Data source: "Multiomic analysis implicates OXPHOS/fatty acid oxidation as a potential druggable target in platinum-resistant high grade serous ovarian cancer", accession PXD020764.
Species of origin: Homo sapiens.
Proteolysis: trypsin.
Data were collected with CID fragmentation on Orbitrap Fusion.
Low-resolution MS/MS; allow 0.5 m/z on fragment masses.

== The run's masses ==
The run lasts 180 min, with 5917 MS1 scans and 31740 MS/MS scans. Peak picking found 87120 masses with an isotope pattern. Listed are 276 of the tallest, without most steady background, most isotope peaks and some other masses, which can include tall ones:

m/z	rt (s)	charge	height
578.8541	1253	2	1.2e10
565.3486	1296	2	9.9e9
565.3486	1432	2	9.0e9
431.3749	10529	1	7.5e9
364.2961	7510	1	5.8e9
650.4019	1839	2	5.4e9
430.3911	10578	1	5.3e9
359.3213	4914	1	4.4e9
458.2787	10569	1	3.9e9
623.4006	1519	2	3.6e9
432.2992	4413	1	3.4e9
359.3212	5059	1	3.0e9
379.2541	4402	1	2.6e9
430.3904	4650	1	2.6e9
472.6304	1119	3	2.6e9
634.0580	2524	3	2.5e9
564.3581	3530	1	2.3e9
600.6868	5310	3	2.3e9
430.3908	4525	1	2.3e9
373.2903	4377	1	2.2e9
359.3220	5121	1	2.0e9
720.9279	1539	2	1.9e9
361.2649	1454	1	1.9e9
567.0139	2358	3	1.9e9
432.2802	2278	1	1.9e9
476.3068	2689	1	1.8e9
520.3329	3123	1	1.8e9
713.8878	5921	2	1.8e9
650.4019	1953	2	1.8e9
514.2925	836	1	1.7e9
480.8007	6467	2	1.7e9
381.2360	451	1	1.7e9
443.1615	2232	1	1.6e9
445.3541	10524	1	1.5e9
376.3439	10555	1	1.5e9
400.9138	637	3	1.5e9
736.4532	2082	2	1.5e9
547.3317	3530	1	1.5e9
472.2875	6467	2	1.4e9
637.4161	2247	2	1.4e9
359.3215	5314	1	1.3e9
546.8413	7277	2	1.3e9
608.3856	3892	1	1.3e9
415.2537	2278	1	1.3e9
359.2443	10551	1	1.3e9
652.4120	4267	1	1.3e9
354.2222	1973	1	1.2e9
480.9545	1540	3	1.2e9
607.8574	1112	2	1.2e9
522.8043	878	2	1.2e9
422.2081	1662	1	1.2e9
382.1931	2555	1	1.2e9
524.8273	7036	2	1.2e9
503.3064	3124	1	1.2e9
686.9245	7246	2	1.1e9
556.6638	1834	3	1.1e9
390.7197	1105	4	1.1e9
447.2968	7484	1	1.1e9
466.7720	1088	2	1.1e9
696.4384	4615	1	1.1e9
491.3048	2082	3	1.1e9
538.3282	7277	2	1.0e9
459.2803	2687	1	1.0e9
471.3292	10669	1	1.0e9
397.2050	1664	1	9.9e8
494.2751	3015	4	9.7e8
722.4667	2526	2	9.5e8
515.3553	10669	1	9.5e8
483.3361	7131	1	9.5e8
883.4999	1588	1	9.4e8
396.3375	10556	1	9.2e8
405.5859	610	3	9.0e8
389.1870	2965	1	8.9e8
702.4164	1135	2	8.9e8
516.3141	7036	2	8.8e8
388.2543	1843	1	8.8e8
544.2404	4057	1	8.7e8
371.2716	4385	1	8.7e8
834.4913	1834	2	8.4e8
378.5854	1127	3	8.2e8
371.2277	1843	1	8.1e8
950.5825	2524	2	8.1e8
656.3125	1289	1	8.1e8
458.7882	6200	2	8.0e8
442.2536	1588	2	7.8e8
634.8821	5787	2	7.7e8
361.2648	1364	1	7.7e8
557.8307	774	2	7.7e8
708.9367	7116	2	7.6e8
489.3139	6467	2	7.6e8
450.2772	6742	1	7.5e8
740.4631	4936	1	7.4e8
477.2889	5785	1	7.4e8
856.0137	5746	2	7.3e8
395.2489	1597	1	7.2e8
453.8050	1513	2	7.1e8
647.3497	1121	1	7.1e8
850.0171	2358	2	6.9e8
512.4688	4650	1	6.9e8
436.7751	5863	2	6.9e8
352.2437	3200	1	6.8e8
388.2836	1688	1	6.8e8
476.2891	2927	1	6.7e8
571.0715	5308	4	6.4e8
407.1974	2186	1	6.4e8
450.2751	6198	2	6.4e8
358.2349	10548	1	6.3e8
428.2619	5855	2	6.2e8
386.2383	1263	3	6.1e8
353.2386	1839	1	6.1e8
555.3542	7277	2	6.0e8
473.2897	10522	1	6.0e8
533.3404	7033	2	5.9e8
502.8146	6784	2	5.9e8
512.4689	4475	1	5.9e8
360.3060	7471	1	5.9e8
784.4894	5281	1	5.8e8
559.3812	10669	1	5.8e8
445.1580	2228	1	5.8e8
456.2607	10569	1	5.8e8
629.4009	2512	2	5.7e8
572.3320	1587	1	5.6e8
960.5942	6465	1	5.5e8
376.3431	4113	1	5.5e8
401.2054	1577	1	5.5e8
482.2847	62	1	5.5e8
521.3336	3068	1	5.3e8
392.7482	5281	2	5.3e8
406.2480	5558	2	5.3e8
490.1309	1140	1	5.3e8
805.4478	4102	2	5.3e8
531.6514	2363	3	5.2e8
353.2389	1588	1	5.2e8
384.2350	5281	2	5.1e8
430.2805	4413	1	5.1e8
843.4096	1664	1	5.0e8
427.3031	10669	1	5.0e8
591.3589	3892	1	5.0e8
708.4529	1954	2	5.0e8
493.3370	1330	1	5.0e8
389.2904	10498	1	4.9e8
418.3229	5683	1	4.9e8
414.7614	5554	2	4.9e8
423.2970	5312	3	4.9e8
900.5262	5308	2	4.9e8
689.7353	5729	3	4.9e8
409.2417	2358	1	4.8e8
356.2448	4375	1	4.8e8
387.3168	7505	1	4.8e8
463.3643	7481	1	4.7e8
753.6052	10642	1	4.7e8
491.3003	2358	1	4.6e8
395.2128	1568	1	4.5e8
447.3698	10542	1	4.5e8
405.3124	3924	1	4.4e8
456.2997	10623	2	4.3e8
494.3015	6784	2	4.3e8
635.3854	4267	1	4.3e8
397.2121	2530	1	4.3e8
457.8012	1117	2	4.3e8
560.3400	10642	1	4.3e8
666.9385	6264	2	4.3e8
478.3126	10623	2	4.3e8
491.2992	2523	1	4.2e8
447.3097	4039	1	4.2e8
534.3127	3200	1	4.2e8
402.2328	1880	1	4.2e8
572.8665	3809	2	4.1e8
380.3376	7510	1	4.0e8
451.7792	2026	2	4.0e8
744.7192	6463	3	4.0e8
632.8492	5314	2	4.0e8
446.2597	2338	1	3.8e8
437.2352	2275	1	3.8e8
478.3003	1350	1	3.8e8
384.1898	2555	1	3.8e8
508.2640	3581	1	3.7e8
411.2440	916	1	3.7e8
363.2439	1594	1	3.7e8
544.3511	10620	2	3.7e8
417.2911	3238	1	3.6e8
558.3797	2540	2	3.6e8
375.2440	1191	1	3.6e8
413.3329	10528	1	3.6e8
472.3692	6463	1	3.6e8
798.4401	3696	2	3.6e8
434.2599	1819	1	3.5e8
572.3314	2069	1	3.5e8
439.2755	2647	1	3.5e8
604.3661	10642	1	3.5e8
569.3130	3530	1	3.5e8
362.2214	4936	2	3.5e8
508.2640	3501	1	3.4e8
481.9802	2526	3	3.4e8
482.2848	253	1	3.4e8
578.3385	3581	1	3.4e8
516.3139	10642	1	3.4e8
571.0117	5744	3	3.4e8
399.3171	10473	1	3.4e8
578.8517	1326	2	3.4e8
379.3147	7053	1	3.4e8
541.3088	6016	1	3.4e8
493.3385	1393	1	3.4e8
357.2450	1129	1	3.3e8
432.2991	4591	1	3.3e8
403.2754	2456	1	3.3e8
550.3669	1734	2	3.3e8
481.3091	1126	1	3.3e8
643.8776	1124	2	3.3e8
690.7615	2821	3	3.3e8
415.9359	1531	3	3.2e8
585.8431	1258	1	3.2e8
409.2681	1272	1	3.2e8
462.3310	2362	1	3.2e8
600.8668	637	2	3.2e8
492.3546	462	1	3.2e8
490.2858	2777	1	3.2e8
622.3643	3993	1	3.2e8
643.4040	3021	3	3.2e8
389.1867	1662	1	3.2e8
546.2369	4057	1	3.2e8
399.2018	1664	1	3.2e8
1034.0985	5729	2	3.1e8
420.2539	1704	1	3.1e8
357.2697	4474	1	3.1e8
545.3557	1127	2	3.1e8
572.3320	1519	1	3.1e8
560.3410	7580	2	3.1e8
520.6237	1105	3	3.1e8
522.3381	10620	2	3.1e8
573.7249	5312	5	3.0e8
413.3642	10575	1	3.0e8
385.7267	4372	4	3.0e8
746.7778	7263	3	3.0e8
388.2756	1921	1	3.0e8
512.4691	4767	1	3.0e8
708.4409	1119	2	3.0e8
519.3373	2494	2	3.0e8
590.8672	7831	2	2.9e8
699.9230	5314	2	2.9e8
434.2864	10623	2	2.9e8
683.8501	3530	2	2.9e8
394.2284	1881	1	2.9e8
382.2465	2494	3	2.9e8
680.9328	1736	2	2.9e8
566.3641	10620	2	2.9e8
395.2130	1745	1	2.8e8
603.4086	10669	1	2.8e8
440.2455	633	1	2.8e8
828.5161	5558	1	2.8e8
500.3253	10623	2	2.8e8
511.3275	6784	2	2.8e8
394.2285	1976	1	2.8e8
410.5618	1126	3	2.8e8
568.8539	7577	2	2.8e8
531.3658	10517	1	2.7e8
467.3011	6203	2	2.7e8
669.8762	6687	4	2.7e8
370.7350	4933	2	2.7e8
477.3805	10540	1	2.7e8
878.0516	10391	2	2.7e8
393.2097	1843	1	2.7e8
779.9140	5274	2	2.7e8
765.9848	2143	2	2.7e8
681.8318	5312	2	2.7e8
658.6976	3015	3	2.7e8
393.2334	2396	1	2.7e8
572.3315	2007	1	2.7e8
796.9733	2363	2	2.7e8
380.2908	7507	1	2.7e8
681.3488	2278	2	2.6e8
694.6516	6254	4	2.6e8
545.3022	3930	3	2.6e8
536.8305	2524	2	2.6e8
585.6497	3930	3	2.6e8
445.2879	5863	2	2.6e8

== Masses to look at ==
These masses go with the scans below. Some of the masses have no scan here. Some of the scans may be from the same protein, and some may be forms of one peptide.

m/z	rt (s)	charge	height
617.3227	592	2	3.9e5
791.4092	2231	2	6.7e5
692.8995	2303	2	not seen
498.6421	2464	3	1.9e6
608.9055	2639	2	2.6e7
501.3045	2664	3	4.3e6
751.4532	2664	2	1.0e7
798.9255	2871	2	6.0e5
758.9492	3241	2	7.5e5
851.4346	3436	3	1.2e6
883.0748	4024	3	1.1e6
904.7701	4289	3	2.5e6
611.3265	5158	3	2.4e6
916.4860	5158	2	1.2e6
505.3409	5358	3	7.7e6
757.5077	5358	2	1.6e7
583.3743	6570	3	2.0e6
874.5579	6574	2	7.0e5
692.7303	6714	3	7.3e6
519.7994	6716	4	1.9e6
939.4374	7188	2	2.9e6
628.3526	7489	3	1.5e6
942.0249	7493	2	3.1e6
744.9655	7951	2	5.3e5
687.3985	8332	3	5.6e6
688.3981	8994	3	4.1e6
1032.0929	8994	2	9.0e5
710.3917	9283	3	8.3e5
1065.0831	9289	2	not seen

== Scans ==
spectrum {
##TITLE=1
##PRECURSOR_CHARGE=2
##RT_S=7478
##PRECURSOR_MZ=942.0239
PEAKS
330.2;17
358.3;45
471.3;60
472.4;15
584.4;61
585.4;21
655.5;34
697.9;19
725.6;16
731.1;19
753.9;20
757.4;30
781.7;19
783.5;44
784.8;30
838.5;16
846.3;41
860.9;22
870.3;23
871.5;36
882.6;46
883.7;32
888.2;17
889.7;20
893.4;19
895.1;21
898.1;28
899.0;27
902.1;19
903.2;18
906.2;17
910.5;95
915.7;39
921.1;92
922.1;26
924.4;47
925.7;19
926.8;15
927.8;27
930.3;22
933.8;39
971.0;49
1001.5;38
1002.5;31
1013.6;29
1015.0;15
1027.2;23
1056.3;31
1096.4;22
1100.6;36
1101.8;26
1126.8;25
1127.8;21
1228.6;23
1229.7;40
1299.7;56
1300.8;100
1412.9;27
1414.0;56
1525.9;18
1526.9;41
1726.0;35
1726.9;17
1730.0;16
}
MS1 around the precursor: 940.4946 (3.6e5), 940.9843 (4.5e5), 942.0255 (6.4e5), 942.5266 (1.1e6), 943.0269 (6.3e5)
What each peak is: 757.4 y6; 870.3 y7 +L; 1001.5 y8 +M; 1100.6 y9 +V; 1228.6 y10 +Q; 1299.7 y11 +A; 1412.9 y12 +I; 1525.9 y13 +L; 358.3 b1 +(tmt)-Q; 471.3 b2 +L; 584.4 b3 +I; 655.5 b4 +A; 783.5 b5 +Q; 882.6 b6 +V; 1013.6 b7 +M; 1126.8 b8 +L; 697.9 y12-H2O 2+; 330.2 a1; 472.4 b2 isotope; 585.4 b3 isotope; 883.7 b6 isotope; 1101.8 y9 isotope; 1127.8 b8 isotope
Match: (tmt)-QLIAQVMLYSQGFR 99%

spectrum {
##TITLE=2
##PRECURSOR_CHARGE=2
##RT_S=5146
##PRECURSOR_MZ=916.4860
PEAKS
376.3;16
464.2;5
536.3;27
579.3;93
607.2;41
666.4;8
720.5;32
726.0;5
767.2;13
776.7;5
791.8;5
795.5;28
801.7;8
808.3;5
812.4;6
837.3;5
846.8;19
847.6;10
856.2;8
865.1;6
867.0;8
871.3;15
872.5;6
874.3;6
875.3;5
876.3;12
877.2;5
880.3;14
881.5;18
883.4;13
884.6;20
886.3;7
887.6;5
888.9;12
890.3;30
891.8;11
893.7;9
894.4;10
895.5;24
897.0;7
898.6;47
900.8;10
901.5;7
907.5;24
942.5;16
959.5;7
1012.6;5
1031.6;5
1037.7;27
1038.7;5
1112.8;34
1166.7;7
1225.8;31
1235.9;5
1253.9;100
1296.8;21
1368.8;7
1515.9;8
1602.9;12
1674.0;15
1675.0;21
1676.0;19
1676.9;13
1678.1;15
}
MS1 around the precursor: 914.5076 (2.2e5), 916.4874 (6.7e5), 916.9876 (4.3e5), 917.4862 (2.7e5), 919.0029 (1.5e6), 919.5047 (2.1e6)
What each peak is: 376.3 y1 +K(tmt); 536.3 y2 +C(cam); 607.2 y3 +A; 720.5 y4 +L; 1037.7 y6 +FK(ac); 1166.7 y7 +E; 1253.9 y8 +S; 1368.8 y9 +D; 1515.9 y10 +F; 464.2 b2 +(tmt)-SF; 579.3 b3 +D; 666.4 b4 +S; 795.5 b5 +E; 942.5 b6 +F; 1112.8 b7 +K(ac); 1225.8 b8 +L; 1296.8 b9 +A; 1235.9 y8-H2O; 907.5 prec-H2O 2+; 1038.7 y6 isotope
Match: (tmt)-SFDSEFK(ac)LAC(cam)K(tmt) 99%

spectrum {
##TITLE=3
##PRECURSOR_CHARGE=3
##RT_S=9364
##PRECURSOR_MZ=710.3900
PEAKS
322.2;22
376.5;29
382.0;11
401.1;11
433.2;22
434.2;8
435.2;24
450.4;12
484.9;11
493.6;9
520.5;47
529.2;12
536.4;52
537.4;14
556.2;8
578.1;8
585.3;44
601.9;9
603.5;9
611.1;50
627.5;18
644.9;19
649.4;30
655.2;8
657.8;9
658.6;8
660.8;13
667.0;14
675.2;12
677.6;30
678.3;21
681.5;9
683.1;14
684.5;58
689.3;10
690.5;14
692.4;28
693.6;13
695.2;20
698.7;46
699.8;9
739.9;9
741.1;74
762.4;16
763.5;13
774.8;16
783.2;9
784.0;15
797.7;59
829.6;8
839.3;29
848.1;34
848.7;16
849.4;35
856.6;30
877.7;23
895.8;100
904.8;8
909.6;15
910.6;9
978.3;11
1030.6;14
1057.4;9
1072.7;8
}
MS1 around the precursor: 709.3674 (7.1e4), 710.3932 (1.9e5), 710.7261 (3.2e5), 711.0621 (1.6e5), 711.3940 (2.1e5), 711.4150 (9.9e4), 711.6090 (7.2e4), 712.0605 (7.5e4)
What each peak is: 322.2 y2 +FR; 435.2 y3 +L; 536.4 y4 +T; 649.4 y5 +L; 762.4 y6 +L; 909.6 y7 +F; 1072.7 y8 +Y; 556.2 b3 +(tmt)-TPQ; 1057.4 b8; 529.2 b8 2+; 611.1 b9 2+ +Y; 684.5 b10 2+ +F; 741.1 b11 2+ +L; 797.7 b12 2+ +L; 848.1 b13 2+ +T; 904.8 b14 2+ +L; 978.3 b15 2+ +F; 520.5 b8-H2O 2+; 895.8 b14-H2O 2+; 537.4 y4 isotope; 910.6 y7 isotope
Match: (tmt)-TPQSQQSAYFLLTLFR 90%

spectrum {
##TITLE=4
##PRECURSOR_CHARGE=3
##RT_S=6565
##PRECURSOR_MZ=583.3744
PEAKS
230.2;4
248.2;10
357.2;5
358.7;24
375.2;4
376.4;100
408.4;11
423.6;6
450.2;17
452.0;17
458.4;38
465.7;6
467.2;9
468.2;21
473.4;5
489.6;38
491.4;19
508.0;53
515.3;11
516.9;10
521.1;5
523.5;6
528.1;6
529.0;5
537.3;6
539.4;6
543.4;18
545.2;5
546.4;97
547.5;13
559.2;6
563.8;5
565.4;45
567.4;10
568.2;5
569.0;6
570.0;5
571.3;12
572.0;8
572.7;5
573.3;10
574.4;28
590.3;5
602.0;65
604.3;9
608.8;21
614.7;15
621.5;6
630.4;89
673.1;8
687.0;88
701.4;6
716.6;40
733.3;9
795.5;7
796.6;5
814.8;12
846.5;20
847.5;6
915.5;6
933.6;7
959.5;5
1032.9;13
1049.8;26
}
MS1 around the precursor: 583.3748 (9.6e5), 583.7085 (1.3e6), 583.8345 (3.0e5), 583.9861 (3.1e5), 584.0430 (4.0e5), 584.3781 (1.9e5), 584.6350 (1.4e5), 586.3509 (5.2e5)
What each peak is: 376.4 y1 +K(tmt); 489.6 y2 +I; 546.4 y3 +G; 716.6 y4 +K(ac); 408.4 y5 2+ +V; 452.0 y6 2+ +S; 846.5 b5; 933.6 b6 +S; 467.2 b6 2+; 1032.9 b7 +V; 516.9 b7 2+; 602.0 b8 2+ +K(ac); 630.4 b9 2+ +G; 687.0 b10 2+ +I; 458.4 b6-H2O 2+; 508.0 b7-H2O 2+ or y7 2+; 547.5 y3 isotope; 847.5 b5 isotope
Match: (tmt)-NLYIISVK(ac)GIK(tmt) 99%

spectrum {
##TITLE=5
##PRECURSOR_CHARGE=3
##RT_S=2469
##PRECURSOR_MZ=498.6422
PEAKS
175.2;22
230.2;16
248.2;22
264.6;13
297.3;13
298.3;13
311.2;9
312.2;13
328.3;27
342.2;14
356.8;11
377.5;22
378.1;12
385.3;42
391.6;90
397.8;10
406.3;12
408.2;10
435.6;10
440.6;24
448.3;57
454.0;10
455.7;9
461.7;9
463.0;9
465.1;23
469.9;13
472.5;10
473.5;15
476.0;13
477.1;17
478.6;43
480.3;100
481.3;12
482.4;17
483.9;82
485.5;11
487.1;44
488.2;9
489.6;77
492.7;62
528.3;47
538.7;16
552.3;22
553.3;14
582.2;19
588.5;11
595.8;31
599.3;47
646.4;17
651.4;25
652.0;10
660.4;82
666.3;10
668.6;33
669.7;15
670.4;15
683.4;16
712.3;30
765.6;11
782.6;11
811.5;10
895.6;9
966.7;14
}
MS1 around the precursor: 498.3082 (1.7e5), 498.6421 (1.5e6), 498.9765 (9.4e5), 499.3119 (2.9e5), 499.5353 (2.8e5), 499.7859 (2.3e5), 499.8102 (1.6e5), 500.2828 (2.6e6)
What each peak is: 175.2 y1 +R; 528.3 y4 +HSE; 599.3 y5 +A; 712.3 y6 +L; 356.8 y6 2+; 811.5 y7 +V; 406.3 y7 2+; 463.0 y8 2+ +I; 683.4 b4; 782.6 b5 +V; 895.6 b6 +L; 448.3 b6 2+; 966.7 b7 +A; 483.9 b7 2+; 595.8 b9 2+ +HS; 660.4 b10 2+ +E; 552.3 b8 2+ or b3-H2O; 492.7 prec-H2O 3+
Match: (tmt)-RALIVLAHSER 99%

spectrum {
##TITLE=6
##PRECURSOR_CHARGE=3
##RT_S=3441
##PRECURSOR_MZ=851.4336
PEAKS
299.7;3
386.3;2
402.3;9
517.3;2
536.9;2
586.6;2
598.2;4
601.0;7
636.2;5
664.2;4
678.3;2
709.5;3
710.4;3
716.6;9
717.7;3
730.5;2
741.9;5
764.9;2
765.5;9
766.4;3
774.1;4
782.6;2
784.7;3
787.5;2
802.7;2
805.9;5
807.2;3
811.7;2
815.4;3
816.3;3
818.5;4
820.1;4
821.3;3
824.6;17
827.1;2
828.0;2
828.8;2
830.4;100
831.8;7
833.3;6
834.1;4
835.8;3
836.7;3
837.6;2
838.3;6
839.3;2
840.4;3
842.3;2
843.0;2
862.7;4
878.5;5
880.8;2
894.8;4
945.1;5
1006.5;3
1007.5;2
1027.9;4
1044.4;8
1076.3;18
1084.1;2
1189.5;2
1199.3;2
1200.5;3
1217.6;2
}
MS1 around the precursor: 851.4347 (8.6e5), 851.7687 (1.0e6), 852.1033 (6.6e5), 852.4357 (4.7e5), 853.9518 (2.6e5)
What each peak is: 402.3 y3 +GK(ac)R; 517.3 y4 +D; 664.2 y5 +F; 765.5 y6 +T; 878.5 y7 +L; 1006.5 y8 +Q; 386.3 b1 +(tmt)-R; 1200.5 b8; 945.1 b14 2+; 1076.3 b16 2+ +FD; 766.4 y6 isotope; 1007.5 y8 isotope
Match: (tmt)-RPDFAQQQAM(ox)QQLTFDGK(ac)R 99%

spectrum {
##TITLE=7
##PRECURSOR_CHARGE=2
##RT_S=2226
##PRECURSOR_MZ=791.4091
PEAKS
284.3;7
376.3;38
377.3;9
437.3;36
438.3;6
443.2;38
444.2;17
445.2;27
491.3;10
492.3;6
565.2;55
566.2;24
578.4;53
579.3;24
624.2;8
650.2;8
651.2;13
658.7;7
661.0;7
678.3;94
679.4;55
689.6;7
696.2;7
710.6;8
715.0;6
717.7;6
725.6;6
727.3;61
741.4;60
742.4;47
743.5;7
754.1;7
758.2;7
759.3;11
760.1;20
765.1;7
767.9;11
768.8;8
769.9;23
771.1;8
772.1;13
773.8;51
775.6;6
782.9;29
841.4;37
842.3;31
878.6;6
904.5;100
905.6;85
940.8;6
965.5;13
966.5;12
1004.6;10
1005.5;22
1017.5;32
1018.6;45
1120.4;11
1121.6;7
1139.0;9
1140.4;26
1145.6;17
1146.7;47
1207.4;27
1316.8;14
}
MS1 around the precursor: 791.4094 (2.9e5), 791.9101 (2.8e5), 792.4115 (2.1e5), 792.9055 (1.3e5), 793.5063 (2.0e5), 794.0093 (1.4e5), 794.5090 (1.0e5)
What each peak is: 376.3 y1 +K(tmt); 491.3 y2 +D; 578.4 y3 +S; 741.4 y4 +Y; 904.5 y5 +Y; 1017.5 y6 +I; 1145.6 y7 +Q; 727.3 y9 2+ +HK(ac); 437.3 b3 +(ac)-SHK(ac); 565.2 b4 +Q; 678.3 b5 +I; 841.4 b6 +Y; 1004.6 b7 +Y; 377.3 y1 isotope; 438.3 b3 isotope; 566.2 b4 isotope; 579.3 y3 isotope; 679.4 b5 isotope
Match: (ac)-SHK(ac)QIYYSDK(tmt) 99%

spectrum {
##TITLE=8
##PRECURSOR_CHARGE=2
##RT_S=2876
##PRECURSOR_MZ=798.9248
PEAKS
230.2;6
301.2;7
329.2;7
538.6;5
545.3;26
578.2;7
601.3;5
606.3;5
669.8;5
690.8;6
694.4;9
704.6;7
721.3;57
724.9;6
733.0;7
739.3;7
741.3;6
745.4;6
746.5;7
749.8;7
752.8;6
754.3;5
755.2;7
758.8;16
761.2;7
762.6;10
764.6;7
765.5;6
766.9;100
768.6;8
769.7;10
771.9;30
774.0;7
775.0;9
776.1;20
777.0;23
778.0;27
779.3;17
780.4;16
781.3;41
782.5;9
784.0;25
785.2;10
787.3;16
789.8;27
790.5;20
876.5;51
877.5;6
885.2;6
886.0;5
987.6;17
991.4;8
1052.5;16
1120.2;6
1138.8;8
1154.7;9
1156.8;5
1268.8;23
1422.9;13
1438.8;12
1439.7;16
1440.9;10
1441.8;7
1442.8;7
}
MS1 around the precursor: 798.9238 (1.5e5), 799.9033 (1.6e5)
What each peak is: 545.3 y4; 876.5 y7 +TTE; 991.4 y8 +D; 1154.7 y9 +Y; 329.2 b1 +(tmt)-V; 606.3 b3 +NY; 721.3 b4 +D; 1052.5 b7 +TTE; 301.2 a1; 789.8 prec-H2O 2+; 877.5 y7 isotope
Match: (tmt)-VNYDTTESK(ac)LR 99%

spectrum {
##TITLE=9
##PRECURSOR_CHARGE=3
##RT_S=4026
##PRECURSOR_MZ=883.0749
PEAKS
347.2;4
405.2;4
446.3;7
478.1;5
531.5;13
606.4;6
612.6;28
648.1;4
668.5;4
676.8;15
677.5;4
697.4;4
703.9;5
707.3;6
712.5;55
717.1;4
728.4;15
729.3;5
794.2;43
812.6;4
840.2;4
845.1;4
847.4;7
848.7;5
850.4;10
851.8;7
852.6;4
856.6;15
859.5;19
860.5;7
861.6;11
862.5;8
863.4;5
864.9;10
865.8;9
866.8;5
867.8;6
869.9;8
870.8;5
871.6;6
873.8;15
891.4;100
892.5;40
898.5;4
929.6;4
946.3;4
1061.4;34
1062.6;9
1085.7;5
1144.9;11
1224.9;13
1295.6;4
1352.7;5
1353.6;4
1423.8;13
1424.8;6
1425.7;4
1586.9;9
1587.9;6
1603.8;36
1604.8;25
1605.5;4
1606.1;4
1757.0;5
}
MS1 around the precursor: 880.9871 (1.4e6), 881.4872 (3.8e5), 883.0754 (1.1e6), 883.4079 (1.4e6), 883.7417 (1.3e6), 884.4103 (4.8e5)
What each peak is: 347.2 y3 +GDR; 478.1 y4 +M; 606.4 y6 +GA; 707.3 y7 +T; 891.4 y9 +PS; 446.3 y9 2+; 1061.4 y10 +K(ac); 531.5 y10 2+; 1224.9 y11 +Y; 1295.6 y12 +A; 728.4 b5; 859.5 b6 +M; 946.3 b7 +S; 1352.7 b10 +NYE; 676.8 b10 2+; 1423.8 b11 +A; 712.5 b11 2+; 1586.9 b12 +Y; 1757.0 b13 +K(ac); 1085.7 b18 2+; 929.6 b7-NH3; 869.9 b13-H2O 2+; 612.6 y11 2+ or b9 2+; 729.3 b5 isotope; 860.5 b6 isotope; 892.5 y9 isotope; 1353.6 b10 isotope
Match: (tmt)-GNNNVMSNYEAYK(ac)PSTGAMGDR 99%

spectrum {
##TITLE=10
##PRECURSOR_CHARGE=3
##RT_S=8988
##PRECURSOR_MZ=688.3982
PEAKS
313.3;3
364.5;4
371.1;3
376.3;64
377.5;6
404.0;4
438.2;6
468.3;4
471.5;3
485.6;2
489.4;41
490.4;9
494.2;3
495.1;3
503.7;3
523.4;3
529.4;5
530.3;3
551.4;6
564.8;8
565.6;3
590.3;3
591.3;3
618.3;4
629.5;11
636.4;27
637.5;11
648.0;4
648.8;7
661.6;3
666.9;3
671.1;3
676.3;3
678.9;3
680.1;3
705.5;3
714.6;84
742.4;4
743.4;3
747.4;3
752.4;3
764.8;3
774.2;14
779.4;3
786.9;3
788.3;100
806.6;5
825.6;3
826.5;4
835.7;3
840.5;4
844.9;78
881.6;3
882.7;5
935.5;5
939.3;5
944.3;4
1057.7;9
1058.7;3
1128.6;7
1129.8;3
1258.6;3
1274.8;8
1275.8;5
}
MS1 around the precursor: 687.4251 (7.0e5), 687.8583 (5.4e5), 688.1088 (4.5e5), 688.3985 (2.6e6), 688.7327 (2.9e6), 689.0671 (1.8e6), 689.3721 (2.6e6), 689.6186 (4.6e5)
What each peak is: 376.3 y1 +K(tmt); 489.4 y2 +L; 636.4 y3 +F; 806.6 y4 +K(ac); 742.4 b5; 1057.7 b8 +SDI; 529.4 b8 2+; 1128.6 b9 +A; 564.8 b9 2+; 714.6 b11 2+ +EK(ac); 788.3 b12 2+ +F; 844.9 b13 2+ +L; 629.5 b10 2+ or b4; 377.5 y1 isotope; 490.4 y2 isotope; 637.5 y3 isotope; 1058.7 b8 isotope
Match: (tmt)-VQDGLSDIAEK(ac)FLK(tmt) 99%

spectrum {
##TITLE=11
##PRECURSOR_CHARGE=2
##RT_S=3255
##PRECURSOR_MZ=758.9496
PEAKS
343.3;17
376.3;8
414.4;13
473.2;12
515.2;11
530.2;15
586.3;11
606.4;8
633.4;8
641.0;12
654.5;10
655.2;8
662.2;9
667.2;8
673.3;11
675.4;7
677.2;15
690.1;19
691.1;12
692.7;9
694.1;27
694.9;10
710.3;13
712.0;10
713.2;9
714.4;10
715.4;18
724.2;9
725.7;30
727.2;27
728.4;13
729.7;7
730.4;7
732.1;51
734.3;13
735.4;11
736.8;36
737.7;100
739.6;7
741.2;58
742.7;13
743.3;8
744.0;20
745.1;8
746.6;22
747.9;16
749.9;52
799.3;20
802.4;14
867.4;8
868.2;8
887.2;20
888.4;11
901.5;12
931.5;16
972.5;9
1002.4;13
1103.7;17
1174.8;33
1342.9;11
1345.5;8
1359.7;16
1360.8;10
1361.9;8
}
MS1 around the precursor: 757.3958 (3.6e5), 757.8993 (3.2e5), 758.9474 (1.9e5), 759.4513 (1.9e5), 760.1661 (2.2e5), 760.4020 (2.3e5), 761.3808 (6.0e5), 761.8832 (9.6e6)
What each peak is: 715.4 y6; 931.5 y8 +SE; 1103.7 y10 +TA; 1174.8 y11 +A; 343.3 b1 +(tmt)-L; 414.4 b2 +A; 515.2 b3 +T; 586.3 b4 +A; 673.3 b5 +S; 802.4 b6 +E; 972.5 b7 +K(ac); 749.9 prec-H2O 2+
Match: (tmt)-LATASEK(ac)GTVIR 99%

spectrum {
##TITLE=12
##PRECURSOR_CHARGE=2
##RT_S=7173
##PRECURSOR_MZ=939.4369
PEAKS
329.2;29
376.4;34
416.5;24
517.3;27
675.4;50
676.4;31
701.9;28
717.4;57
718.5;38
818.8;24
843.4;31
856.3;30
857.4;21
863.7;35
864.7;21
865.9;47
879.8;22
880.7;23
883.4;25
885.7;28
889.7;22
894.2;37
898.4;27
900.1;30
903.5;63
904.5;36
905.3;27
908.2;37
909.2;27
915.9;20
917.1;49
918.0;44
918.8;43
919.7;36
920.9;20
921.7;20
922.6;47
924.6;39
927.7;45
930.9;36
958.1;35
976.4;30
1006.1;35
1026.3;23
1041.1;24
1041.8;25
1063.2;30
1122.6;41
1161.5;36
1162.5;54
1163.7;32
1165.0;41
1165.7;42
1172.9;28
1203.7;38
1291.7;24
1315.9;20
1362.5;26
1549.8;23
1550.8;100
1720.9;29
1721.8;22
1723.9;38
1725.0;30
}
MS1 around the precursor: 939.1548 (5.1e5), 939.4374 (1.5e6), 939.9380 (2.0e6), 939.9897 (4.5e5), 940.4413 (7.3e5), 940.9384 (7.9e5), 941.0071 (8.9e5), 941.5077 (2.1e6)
What each peak is: 1161.5 y7; 1549.8 y11; 329.2 b1 +(tmt)-V; 416.5 b2 +S; 517.3 b3 +T; 717.4 b5 +AE; 903.5 b6 +W; 904.5 b6 isotope
Match: (tmt)-VSTAEWC(cam)FC(cam)FWR 90%

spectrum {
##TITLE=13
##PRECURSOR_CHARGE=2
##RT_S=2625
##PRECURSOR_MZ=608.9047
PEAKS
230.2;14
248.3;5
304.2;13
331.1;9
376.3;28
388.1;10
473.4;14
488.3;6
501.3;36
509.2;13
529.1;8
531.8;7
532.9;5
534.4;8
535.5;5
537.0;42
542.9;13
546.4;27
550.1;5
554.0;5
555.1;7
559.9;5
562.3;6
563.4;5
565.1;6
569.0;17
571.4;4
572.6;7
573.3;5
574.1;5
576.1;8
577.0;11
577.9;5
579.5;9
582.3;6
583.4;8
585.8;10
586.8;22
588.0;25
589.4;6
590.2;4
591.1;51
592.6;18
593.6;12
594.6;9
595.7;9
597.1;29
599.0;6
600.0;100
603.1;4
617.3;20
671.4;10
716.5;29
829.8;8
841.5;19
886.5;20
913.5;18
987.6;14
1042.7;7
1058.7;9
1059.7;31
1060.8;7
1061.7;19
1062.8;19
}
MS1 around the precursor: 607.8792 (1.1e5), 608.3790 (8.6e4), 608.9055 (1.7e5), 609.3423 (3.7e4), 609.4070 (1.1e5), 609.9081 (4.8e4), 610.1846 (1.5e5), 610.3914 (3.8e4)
What each peak is: 376.3 y1 +K(tmt); 546.4 y2 +K(ac); 617.3 y3 +A; 716.5 y4 +V; 886.5 y6 +GI; 331.1 b1 +(tmt)-T; 388.1 b2 +G; 501.3 b3 +I; 671.4 b5 +VA; 841.5 b6 +K(ac); 582.3 b4-H2O; 473.4 a3; 600.0 prec-H2O 2+
Match: (tmt)-TGIVAK(ac)K(tmt) 99%

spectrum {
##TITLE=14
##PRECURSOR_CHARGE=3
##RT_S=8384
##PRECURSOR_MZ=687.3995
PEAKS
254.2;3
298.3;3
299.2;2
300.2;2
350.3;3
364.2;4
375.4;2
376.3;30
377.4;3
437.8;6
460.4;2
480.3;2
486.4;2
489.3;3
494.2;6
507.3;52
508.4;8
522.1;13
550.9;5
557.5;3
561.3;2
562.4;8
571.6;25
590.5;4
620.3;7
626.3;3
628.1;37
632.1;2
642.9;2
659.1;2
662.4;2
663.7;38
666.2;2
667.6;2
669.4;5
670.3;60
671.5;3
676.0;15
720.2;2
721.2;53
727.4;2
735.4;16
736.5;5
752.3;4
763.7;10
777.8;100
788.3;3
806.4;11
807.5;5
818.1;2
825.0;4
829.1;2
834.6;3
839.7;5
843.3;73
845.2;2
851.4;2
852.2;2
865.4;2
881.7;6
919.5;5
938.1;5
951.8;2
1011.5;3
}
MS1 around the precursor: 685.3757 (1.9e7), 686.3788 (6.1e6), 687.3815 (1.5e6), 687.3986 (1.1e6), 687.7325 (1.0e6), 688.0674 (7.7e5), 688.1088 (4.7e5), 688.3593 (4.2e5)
What each peak is: 376.3 y1 +K(tmt); 507.3 y2 +M; 620.3 y3 +I; 735.4 y4 +D; 806.4 y5 +A; 919.5 y6 +L; 486.4 b7 2+; 522.1 b8 2+ +A; 571.6 b9 2+ +V; 628.1 b10 2+ +L; 663.7 b11 2+ +A; 721.2 b12 2+ +D; 777.8 b13 2+ +I; 843.3 b14 2+ +M; 489.3 y2-H2O; 377.4 y1 isotope; 508.4 y2 isotope; 736.5 y4 isotope; 807.5 y5 isotope
Match: (tmt)-HMVFLGGAVLADIMK(tmt) 99%

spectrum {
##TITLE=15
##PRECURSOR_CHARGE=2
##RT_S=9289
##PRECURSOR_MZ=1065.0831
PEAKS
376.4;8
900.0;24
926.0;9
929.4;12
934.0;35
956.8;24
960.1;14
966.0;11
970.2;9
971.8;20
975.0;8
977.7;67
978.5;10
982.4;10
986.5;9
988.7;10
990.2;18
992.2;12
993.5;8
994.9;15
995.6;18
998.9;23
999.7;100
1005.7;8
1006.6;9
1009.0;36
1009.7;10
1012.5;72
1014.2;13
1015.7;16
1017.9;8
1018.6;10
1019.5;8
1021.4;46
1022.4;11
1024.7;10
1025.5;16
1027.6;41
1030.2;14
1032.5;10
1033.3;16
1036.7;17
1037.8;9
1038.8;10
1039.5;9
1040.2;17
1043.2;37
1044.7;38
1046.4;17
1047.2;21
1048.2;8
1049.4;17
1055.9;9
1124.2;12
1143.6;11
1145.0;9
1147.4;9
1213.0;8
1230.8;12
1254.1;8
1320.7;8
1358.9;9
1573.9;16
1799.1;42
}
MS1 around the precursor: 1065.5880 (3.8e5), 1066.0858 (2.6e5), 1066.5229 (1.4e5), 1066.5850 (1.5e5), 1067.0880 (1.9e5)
What each peak is: 1143.6 y9; 1230.8 y10 +S; 1358.9 y11 +Q; 1573.9 y13 +SQ; 1799.1 y15 +PQ; 986.5 b7
Match: (tmt)-TPQSQQSAYFLLTLFR 90%

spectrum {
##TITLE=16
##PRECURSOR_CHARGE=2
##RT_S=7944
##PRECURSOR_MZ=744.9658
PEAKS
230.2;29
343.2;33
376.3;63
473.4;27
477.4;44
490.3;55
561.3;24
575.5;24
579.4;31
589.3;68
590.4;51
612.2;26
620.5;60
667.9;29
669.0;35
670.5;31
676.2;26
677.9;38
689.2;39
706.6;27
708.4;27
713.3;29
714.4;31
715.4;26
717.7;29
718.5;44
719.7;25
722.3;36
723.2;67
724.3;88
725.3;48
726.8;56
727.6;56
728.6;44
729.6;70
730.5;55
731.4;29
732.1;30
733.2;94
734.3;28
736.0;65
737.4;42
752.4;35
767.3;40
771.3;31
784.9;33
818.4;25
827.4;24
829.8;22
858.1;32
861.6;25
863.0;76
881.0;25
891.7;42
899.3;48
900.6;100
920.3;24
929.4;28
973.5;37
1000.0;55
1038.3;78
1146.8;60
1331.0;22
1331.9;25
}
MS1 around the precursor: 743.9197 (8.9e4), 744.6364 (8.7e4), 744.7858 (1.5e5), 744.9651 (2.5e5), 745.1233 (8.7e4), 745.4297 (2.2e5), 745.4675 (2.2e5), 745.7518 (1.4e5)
What each peak is: 376.3 y1 +K(tmt); 477.4 y2 +T; 737.4 y4 +FI; 900.6 y5 +Y; 1146.8 y7 +FV; 343.2 b1 +(tmt)-I; 490.3 b2 +F; 589.3 b3 +V; 752.4 b4 +Y; 561.3 a3; 736.0 prec-H2O 2+
Match: (tmt)-IFVYFITK(tmt) 99%

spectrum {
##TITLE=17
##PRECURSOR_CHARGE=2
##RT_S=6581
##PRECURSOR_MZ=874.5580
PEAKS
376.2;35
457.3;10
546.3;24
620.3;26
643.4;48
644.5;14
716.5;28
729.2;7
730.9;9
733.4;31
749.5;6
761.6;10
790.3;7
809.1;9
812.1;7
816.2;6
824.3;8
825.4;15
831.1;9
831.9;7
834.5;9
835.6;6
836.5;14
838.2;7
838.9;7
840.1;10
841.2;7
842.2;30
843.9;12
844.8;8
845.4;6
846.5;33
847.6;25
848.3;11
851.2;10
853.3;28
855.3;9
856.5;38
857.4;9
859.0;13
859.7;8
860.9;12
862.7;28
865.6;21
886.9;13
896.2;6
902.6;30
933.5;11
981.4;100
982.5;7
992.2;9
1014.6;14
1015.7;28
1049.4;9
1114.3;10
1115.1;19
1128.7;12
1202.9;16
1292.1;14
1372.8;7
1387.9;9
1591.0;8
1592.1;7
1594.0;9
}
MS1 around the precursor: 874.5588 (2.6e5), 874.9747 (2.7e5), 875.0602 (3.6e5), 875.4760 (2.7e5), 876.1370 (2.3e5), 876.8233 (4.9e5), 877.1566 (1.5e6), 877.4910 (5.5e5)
Same neutral mass as scan 4, at another charge and at about the same time. Shared peaks include that scan's b5, b6, y1, y3 and y4.
What each peak is: 376.2 y1 +K(tmt); 546.3 y3 +GI; 716.5 y4 +K(ac); 902.6 y6 +SV; 1015.7 y7 +I; 1128.7 y8 +I; 457.3 b2 +(tmt)-NL; 620.3 b3 +Y; 733.4 b4 +I; 846.5 b5 +I; 933.5 b6 +S; 1372.8 b10; 1387.9 y10-NH3; 1014.6 b7-H2O; 865.6 prec-H2O 2+
Match: (tmt)-NLYIISVK(ac)GIK(tmt) 99%

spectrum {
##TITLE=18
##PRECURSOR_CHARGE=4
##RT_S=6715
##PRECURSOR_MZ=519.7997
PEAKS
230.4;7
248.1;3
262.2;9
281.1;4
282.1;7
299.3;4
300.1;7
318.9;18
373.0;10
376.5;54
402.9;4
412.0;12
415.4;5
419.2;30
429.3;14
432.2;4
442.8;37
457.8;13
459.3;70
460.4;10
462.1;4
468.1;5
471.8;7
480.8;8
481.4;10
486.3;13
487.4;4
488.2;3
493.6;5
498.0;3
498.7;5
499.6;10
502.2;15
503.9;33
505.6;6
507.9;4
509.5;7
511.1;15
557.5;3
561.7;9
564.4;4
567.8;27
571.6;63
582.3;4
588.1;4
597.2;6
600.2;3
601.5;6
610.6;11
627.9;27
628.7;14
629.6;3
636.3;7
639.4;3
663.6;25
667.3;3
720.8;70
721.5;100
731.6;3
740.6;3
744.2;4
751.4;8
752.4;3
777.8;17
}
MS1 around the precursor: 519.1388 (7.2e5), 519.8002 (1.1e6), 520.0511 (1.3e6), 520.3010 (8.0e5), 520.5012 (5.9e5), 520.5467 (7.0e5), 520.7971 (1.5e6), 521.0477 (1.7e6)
Against scan 14, this peptide measures about 15.99 Da heavier. Shared peaks include scan 14's b7 2+, b9 2+, b10 2+, b11 2+, b12 2+ and b13 2+. Shifted by that mass: that scan's y3 to 636.3, y4 to 751.4.
What each peak is: 262.2 y2 2+ +M(ox)K(tmt); 636.3 y3 +I; 318.9 y3 2+; 751.4 y4 +D; 412.0 y5 2+ +A; 610.6 y10 2+; 740.6 y12 2+ +FL; 597.2 b3 +(tmt)-HMV; 373.0 b4 2+ +F; 429.3 b5 2+ +L; 457.8 b6 2+ +G; 486.3 b7 2+ +G; 571.6 b9 2+ +AV; 627.9 b10 2+ +L; 663.6 b11 2+ +A; 720.8 b12 2+ +D; 777.8 b13 2+ +I; 376.5 y1 or y4 2+; 752.4 y4 isotope
Match: (tmt)-HMVFLGGAVLADIM(ox)K(tmt) 99%

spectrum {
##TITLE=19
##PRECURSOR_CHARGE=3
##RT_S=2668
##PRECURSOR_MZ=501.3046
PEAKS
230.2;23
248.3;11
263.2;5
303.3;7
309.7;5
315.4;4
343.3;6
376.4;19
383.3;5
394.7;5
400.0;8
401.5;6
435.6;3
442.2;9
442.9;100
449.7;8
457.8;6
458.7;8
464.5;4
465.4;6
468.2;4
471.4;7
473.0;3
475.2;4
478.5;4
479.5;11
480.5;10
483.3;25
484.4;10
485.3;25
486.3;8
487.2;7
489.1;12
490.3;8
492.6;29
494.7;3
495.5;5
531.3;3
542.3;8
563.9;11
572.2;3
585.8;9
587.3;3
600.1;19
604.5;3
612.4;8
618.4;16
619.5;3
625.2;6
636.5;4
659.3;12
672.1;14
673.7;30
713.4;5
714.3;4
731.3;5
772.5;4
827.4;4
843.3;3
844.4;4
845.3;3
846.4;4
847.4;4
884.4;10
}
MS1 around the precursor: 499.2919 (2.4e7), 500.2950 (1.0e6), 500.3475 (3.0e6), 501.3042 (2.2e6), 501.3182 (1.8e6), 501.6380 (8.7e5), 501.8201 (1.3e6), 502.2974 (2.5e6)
What each peak is: 376.4 y1 +K(tmt); 489.1 y2 +L; 618.4 y3 +E; 600.1 b4; 884.4 b7 +GIN; 442.9 b7 2+; 619.5 y3 isotope
Match: (tmt)-EALGGINELK(tmt) 90%

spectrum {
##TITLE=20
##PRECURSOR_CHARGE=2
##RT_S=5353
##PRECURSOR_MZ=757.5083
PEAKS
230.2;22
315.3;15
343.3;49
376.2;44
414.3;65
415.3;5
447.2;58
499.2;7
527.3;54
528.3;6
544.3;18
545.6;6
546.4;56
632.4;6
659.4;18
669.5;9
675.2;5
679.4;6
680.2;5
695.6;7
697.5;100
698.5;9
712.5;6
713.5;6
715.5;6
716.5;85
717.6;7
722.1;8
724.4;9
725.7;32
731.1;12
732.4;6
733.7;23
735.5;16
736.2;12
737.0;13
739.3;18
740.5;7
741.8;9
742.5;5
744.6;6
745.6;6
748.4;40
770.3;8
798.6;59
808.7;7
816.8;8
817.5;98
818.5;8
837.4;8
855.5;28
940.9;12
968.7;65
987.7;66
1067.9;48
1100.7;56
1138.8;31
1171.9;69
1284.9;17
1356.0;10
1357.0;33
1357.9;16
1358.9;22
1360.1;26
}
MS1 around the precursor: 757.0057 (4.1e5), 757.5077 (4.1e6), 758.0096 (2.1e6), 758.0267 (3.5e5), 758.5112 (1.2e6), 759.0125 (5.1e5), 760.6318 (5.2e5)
What each peak is: 376.2 y1 +K(tmt); 447.2 y2 +A; 546.4 y3 +V; 659.4 y4 +I; 716.5 y5 +G; 817.5 y6 +T; 987.7 y7 +K(ac); 1100.7 y8 +L; 1171.9 y9 +A; 343.3 b1 +(tmt)-L; 414.3 b2 +A; 527.3 b3 +L; 697.5 b4 +K(ac); 798.6 b5 +T; 855.5 b6 +G; 968.7 b7 +I; 1138.8 b9 +VA; 679.4 b4-H2O; 837.4 b6-H2O; 315.3 a1; 499.2 a3; 669.5 a4; 748.4 prec-H2O 2+; 415.3 b2 isotope; 698.5 b4 isotope; 717.6 y5 isotope; 818.5 y6 isotope
Match: (tmt)-LALK(ac)TGIVAK(tmt) 99%

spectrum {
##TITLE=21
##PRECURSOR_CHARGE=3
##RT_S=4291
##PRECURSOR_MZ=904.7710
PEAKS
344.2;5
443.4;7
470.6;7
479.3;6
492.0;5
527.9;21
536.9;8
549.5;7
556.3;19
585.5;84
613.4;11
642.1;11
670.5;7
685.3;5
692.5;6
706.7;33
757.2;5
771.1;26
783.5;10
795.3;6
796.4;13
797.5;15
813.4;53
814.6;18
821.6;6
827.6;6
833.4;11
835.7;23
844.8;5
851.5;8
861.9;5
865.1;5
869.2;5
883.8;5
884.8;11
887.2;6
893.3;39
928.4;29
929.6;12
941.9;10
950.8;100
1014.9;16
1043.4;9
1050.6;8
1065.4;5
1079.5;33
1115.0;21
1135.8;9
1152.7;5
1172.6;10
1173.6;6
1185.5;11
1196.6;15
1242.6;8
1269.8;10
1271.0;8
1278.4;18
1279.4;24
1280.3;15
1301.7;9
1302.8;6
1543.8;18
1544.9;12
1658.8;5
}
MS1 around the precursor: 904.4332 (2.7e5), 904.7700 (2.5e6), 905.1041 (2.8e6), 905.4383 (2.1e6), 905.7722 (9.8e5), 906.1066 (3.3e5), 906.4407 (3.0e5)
What each peak is: 556.3 y4; 685.3 y5 +E; 813.4 y6 +Q; 928.4 y7 +D; 1043.4 y8 +D; 1172.6 y9 +E; 1301.7 y10 +E; 1658.8 y13 +DIE; 1050.6 y17 2+; 1135.8 y18 2+ +K(ac); 1185.5 y19 2+ +V; 344.2 b1 +(tmt)-N; 443.4 b2 +V; 613.4 b3 +K(ac); 670.5 b4 +G; 783.5 b5 +I; 470.6 b6 2+ +R; 527.9 b7 2+ +D; 642.1 b9 2+ +DI; 706.7 b10 2+ +E; 771.1 b11 2+ +E; 835.7 b12 2+ +E; 893.3 b13 2+ +D; 950.8 b14 2+ +D; 1014.9 b15 2+ +Q; 1079.5 b16 2+ +E; 1115.0 b17 2+ +A; 1269.8 b19 2+ +YF; 795.3 y6-H2O; 796.4 y6-NH3; 1152.7 b8-NH3; 585.5 b8 2+ or a3; 929.6 y7 isotope; 1173.6 y9 isotope; 1302.8 y10 isotope
Match: (tmt)-NVK(ac)GIRDDIEEEDDQEAYFR 99%

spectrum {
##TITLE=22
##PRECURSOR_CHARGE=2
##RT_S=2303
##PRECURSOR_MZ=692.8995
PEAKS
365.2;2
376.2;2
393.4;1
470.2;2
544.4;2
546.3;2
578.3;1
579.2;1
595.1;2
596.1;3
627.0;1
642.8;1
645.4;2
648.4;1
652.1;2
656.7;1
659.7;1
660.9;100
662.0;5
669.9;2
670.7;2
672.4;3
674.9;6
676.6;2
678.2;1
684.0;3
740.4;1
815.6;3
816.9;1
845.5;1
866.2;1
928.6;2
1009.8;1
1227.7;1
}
What each peak is: 376.2 y1 +K(tmt); 546.3 y2 +K(ac); 645.4 y3 +V; 684.0 prec-H2O 2+
Match: (tmt)-YM(ox)AEVK(ac)K(tmt) 90%

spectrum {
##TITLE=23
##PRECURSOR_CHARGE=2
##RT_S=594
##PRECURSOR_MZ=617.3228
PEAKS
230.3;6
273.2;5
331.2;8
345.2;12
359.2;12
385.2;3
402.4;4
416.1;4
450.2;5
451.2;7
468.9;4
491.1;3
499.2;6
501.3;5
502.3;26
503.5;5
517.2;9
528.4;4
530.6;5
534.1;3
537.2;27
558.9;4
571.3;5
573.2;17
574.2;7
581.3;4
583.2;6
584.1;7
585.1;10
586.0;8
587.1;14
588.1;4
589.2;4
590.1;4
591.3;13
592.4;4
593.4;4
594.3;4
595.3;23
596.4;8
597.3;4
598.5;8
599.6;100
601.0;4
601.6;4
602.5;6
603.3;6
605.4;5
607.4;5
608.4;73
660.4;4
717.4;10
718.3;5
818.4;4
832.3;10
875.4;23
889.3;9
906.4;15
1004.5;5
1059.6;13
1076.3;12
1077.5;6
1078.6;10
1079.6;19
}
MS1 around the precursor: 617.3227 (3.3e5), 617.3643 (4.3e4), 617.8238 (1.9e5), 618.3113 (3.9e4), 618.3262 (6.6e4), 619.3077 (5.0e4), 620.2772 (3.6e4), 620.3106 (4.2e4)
What each peak is: 345.2 y2 +K(ac)R; 660.4 y6; 717.4 y7 +G; 818.4 y8 +T; 875.4 y9 +G; 359.2 b1 +(tmt)-E; 517.2 b3 +GT; 574.2 b4 +G; 718.3 b6 +GS; 832.3 b7 +N; 889.3 b8 +G; 1059.6 b9 +K(ac); 385.2 y3-NH3; 331.2 a1; 608.4 prec-H2O 2+
Match: (tmt)-EGTGGSNGK(ac)R 99%

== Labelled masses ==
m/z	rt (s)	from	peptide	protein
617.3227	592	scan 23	(tmt)-EGTGGSNGK(ac)R	DDX42
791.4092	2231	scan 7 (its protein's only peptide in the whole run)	(ac)-SHK(ac)QIYYSDK(tmt)	CKS1B (rests on one peptide)
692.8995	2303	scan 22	(tmt)-YM(ox)AEVK(ac)K(tmt)	TRIR
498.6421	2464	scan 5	(tmt)-RALIVLAHSER	NQO1
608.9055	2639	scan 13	(tmt)-TGIVAK(ac)K(tmt)	TRIR
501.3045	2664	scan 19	(tmt)-EALGGINELK(tmt)	RNF213
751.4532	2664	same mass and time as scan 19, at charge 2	(tmt)-EALGGINELK(tmt)	RNF213
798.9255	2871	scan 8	(tmt)-VNYDTTESK(ac)LR	SNRNP70
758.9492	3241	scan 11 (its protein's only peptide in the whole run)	(tmt)-LATASEK(ac)GTVIR	WIPI2 (rests on one peptide)
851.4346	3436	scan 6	(tmt)-RPDFAQQQAM(ox)QQLTFDGK(ac)R	WDR33
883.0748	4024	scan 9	(tmt)-GNNNVMSNYEAYK(ac)PSTGAMGDR	DDX42
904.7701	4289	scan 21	(tmt)-NVK(ac)GIRDDIEEEDDQEAYFR	DDX42
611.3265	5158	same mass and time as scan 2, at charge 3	(tmt)-SFDSEFK(ac)LAC(cam)K(tmt)	DYNC1H1
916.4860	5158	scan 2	(tmt)-SFDSEFK(ac)LAC(cam)K(tmt)	DYNC1H1
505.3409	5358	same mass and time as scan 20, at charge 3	(tmt)-LALK(ac)TGIVAK(tmt)	TRIR
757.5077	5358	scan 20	(tmt)-LALK(ac)TGIVAK(tmt)	TRIR
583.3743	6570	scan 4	(tmt)-NLYIISVK(ac)GIK(tmt)	RPL23
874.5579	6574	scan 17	(tmt)-NLYIISVK(ac)GIK(tmt)	RPL23
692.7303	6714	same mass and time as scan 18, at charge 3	(tmt)-HMVFLGGAVLADIM(ox)K(tmt)	ACTR2
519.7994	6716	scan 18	(tmt)-HMVFLGGAVLADIM(ox)K(tmt)	ACTR2
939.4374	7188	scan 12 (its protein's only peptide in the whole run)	(tmt)-VSTAEWC(cam)FC(cam)FWR	SPOCK2 (rests on one peptide)
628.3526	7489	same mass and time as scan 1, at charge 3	(tmt)-QLIAQVMLYSQGFR	DYNC1H1
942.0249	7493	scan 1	(tmt)-QLIAQVMLYSQGFR	DYNC1H1
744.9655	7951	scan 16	(tmt)-IFVYFITK(tmt)	RNF213
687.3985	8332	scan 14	(tmt)-HMVFLGGAVLADIMK(tmt)	ACTR2
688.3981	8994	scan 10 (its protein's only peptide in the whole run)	(tmt)-VQDGLSDIAEK(ac)FLK(tmt)	ATRX (rests on one peptide)
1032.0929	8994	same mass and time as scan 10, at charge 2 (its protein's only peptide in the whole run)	(tmt)-VQDGLSDIAEK(ac)FLK(tmt)	ATRX (rests on one peptide)
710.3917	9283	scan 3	(tmt)-TPQSQQSAYFLLTLFR	RNF213
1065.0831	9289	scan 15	(tmt)-TPQSQQSAYFLLTLFR	RNF213

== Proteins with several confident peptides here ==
- Scans 1 and 2: 2 peptides of Cytoplasmic dynein 1 heavy chain 1 (DYNC1H1, Q14204). These scans cover residues 2047-2060 and 4277-4287 of its 4646 residues.
- Scans 3, 15, 16 and 19: 3 peptides of E3 ubiquitin-protein ligase RNF213 (RNF213, Q63HN8). These scans cover residues 1433-1442, 3412-3419 and 4362-4377 of its 5207 residues.
- Scans 9, 21 and 23: 3 peptides of ATP-dependent RNA helicase DDX42 (DDX42, Q86XP3). These scans cover residues 143-162, 674-695 and 798-807 of its 938 residues.
- Scans 13, 20 and 22: 3 peptides of Telomerase RNA component interacting RNase (TRIR, Q9BQ61). These scans cover residues 125-135 and 153-159 of its 176 residues.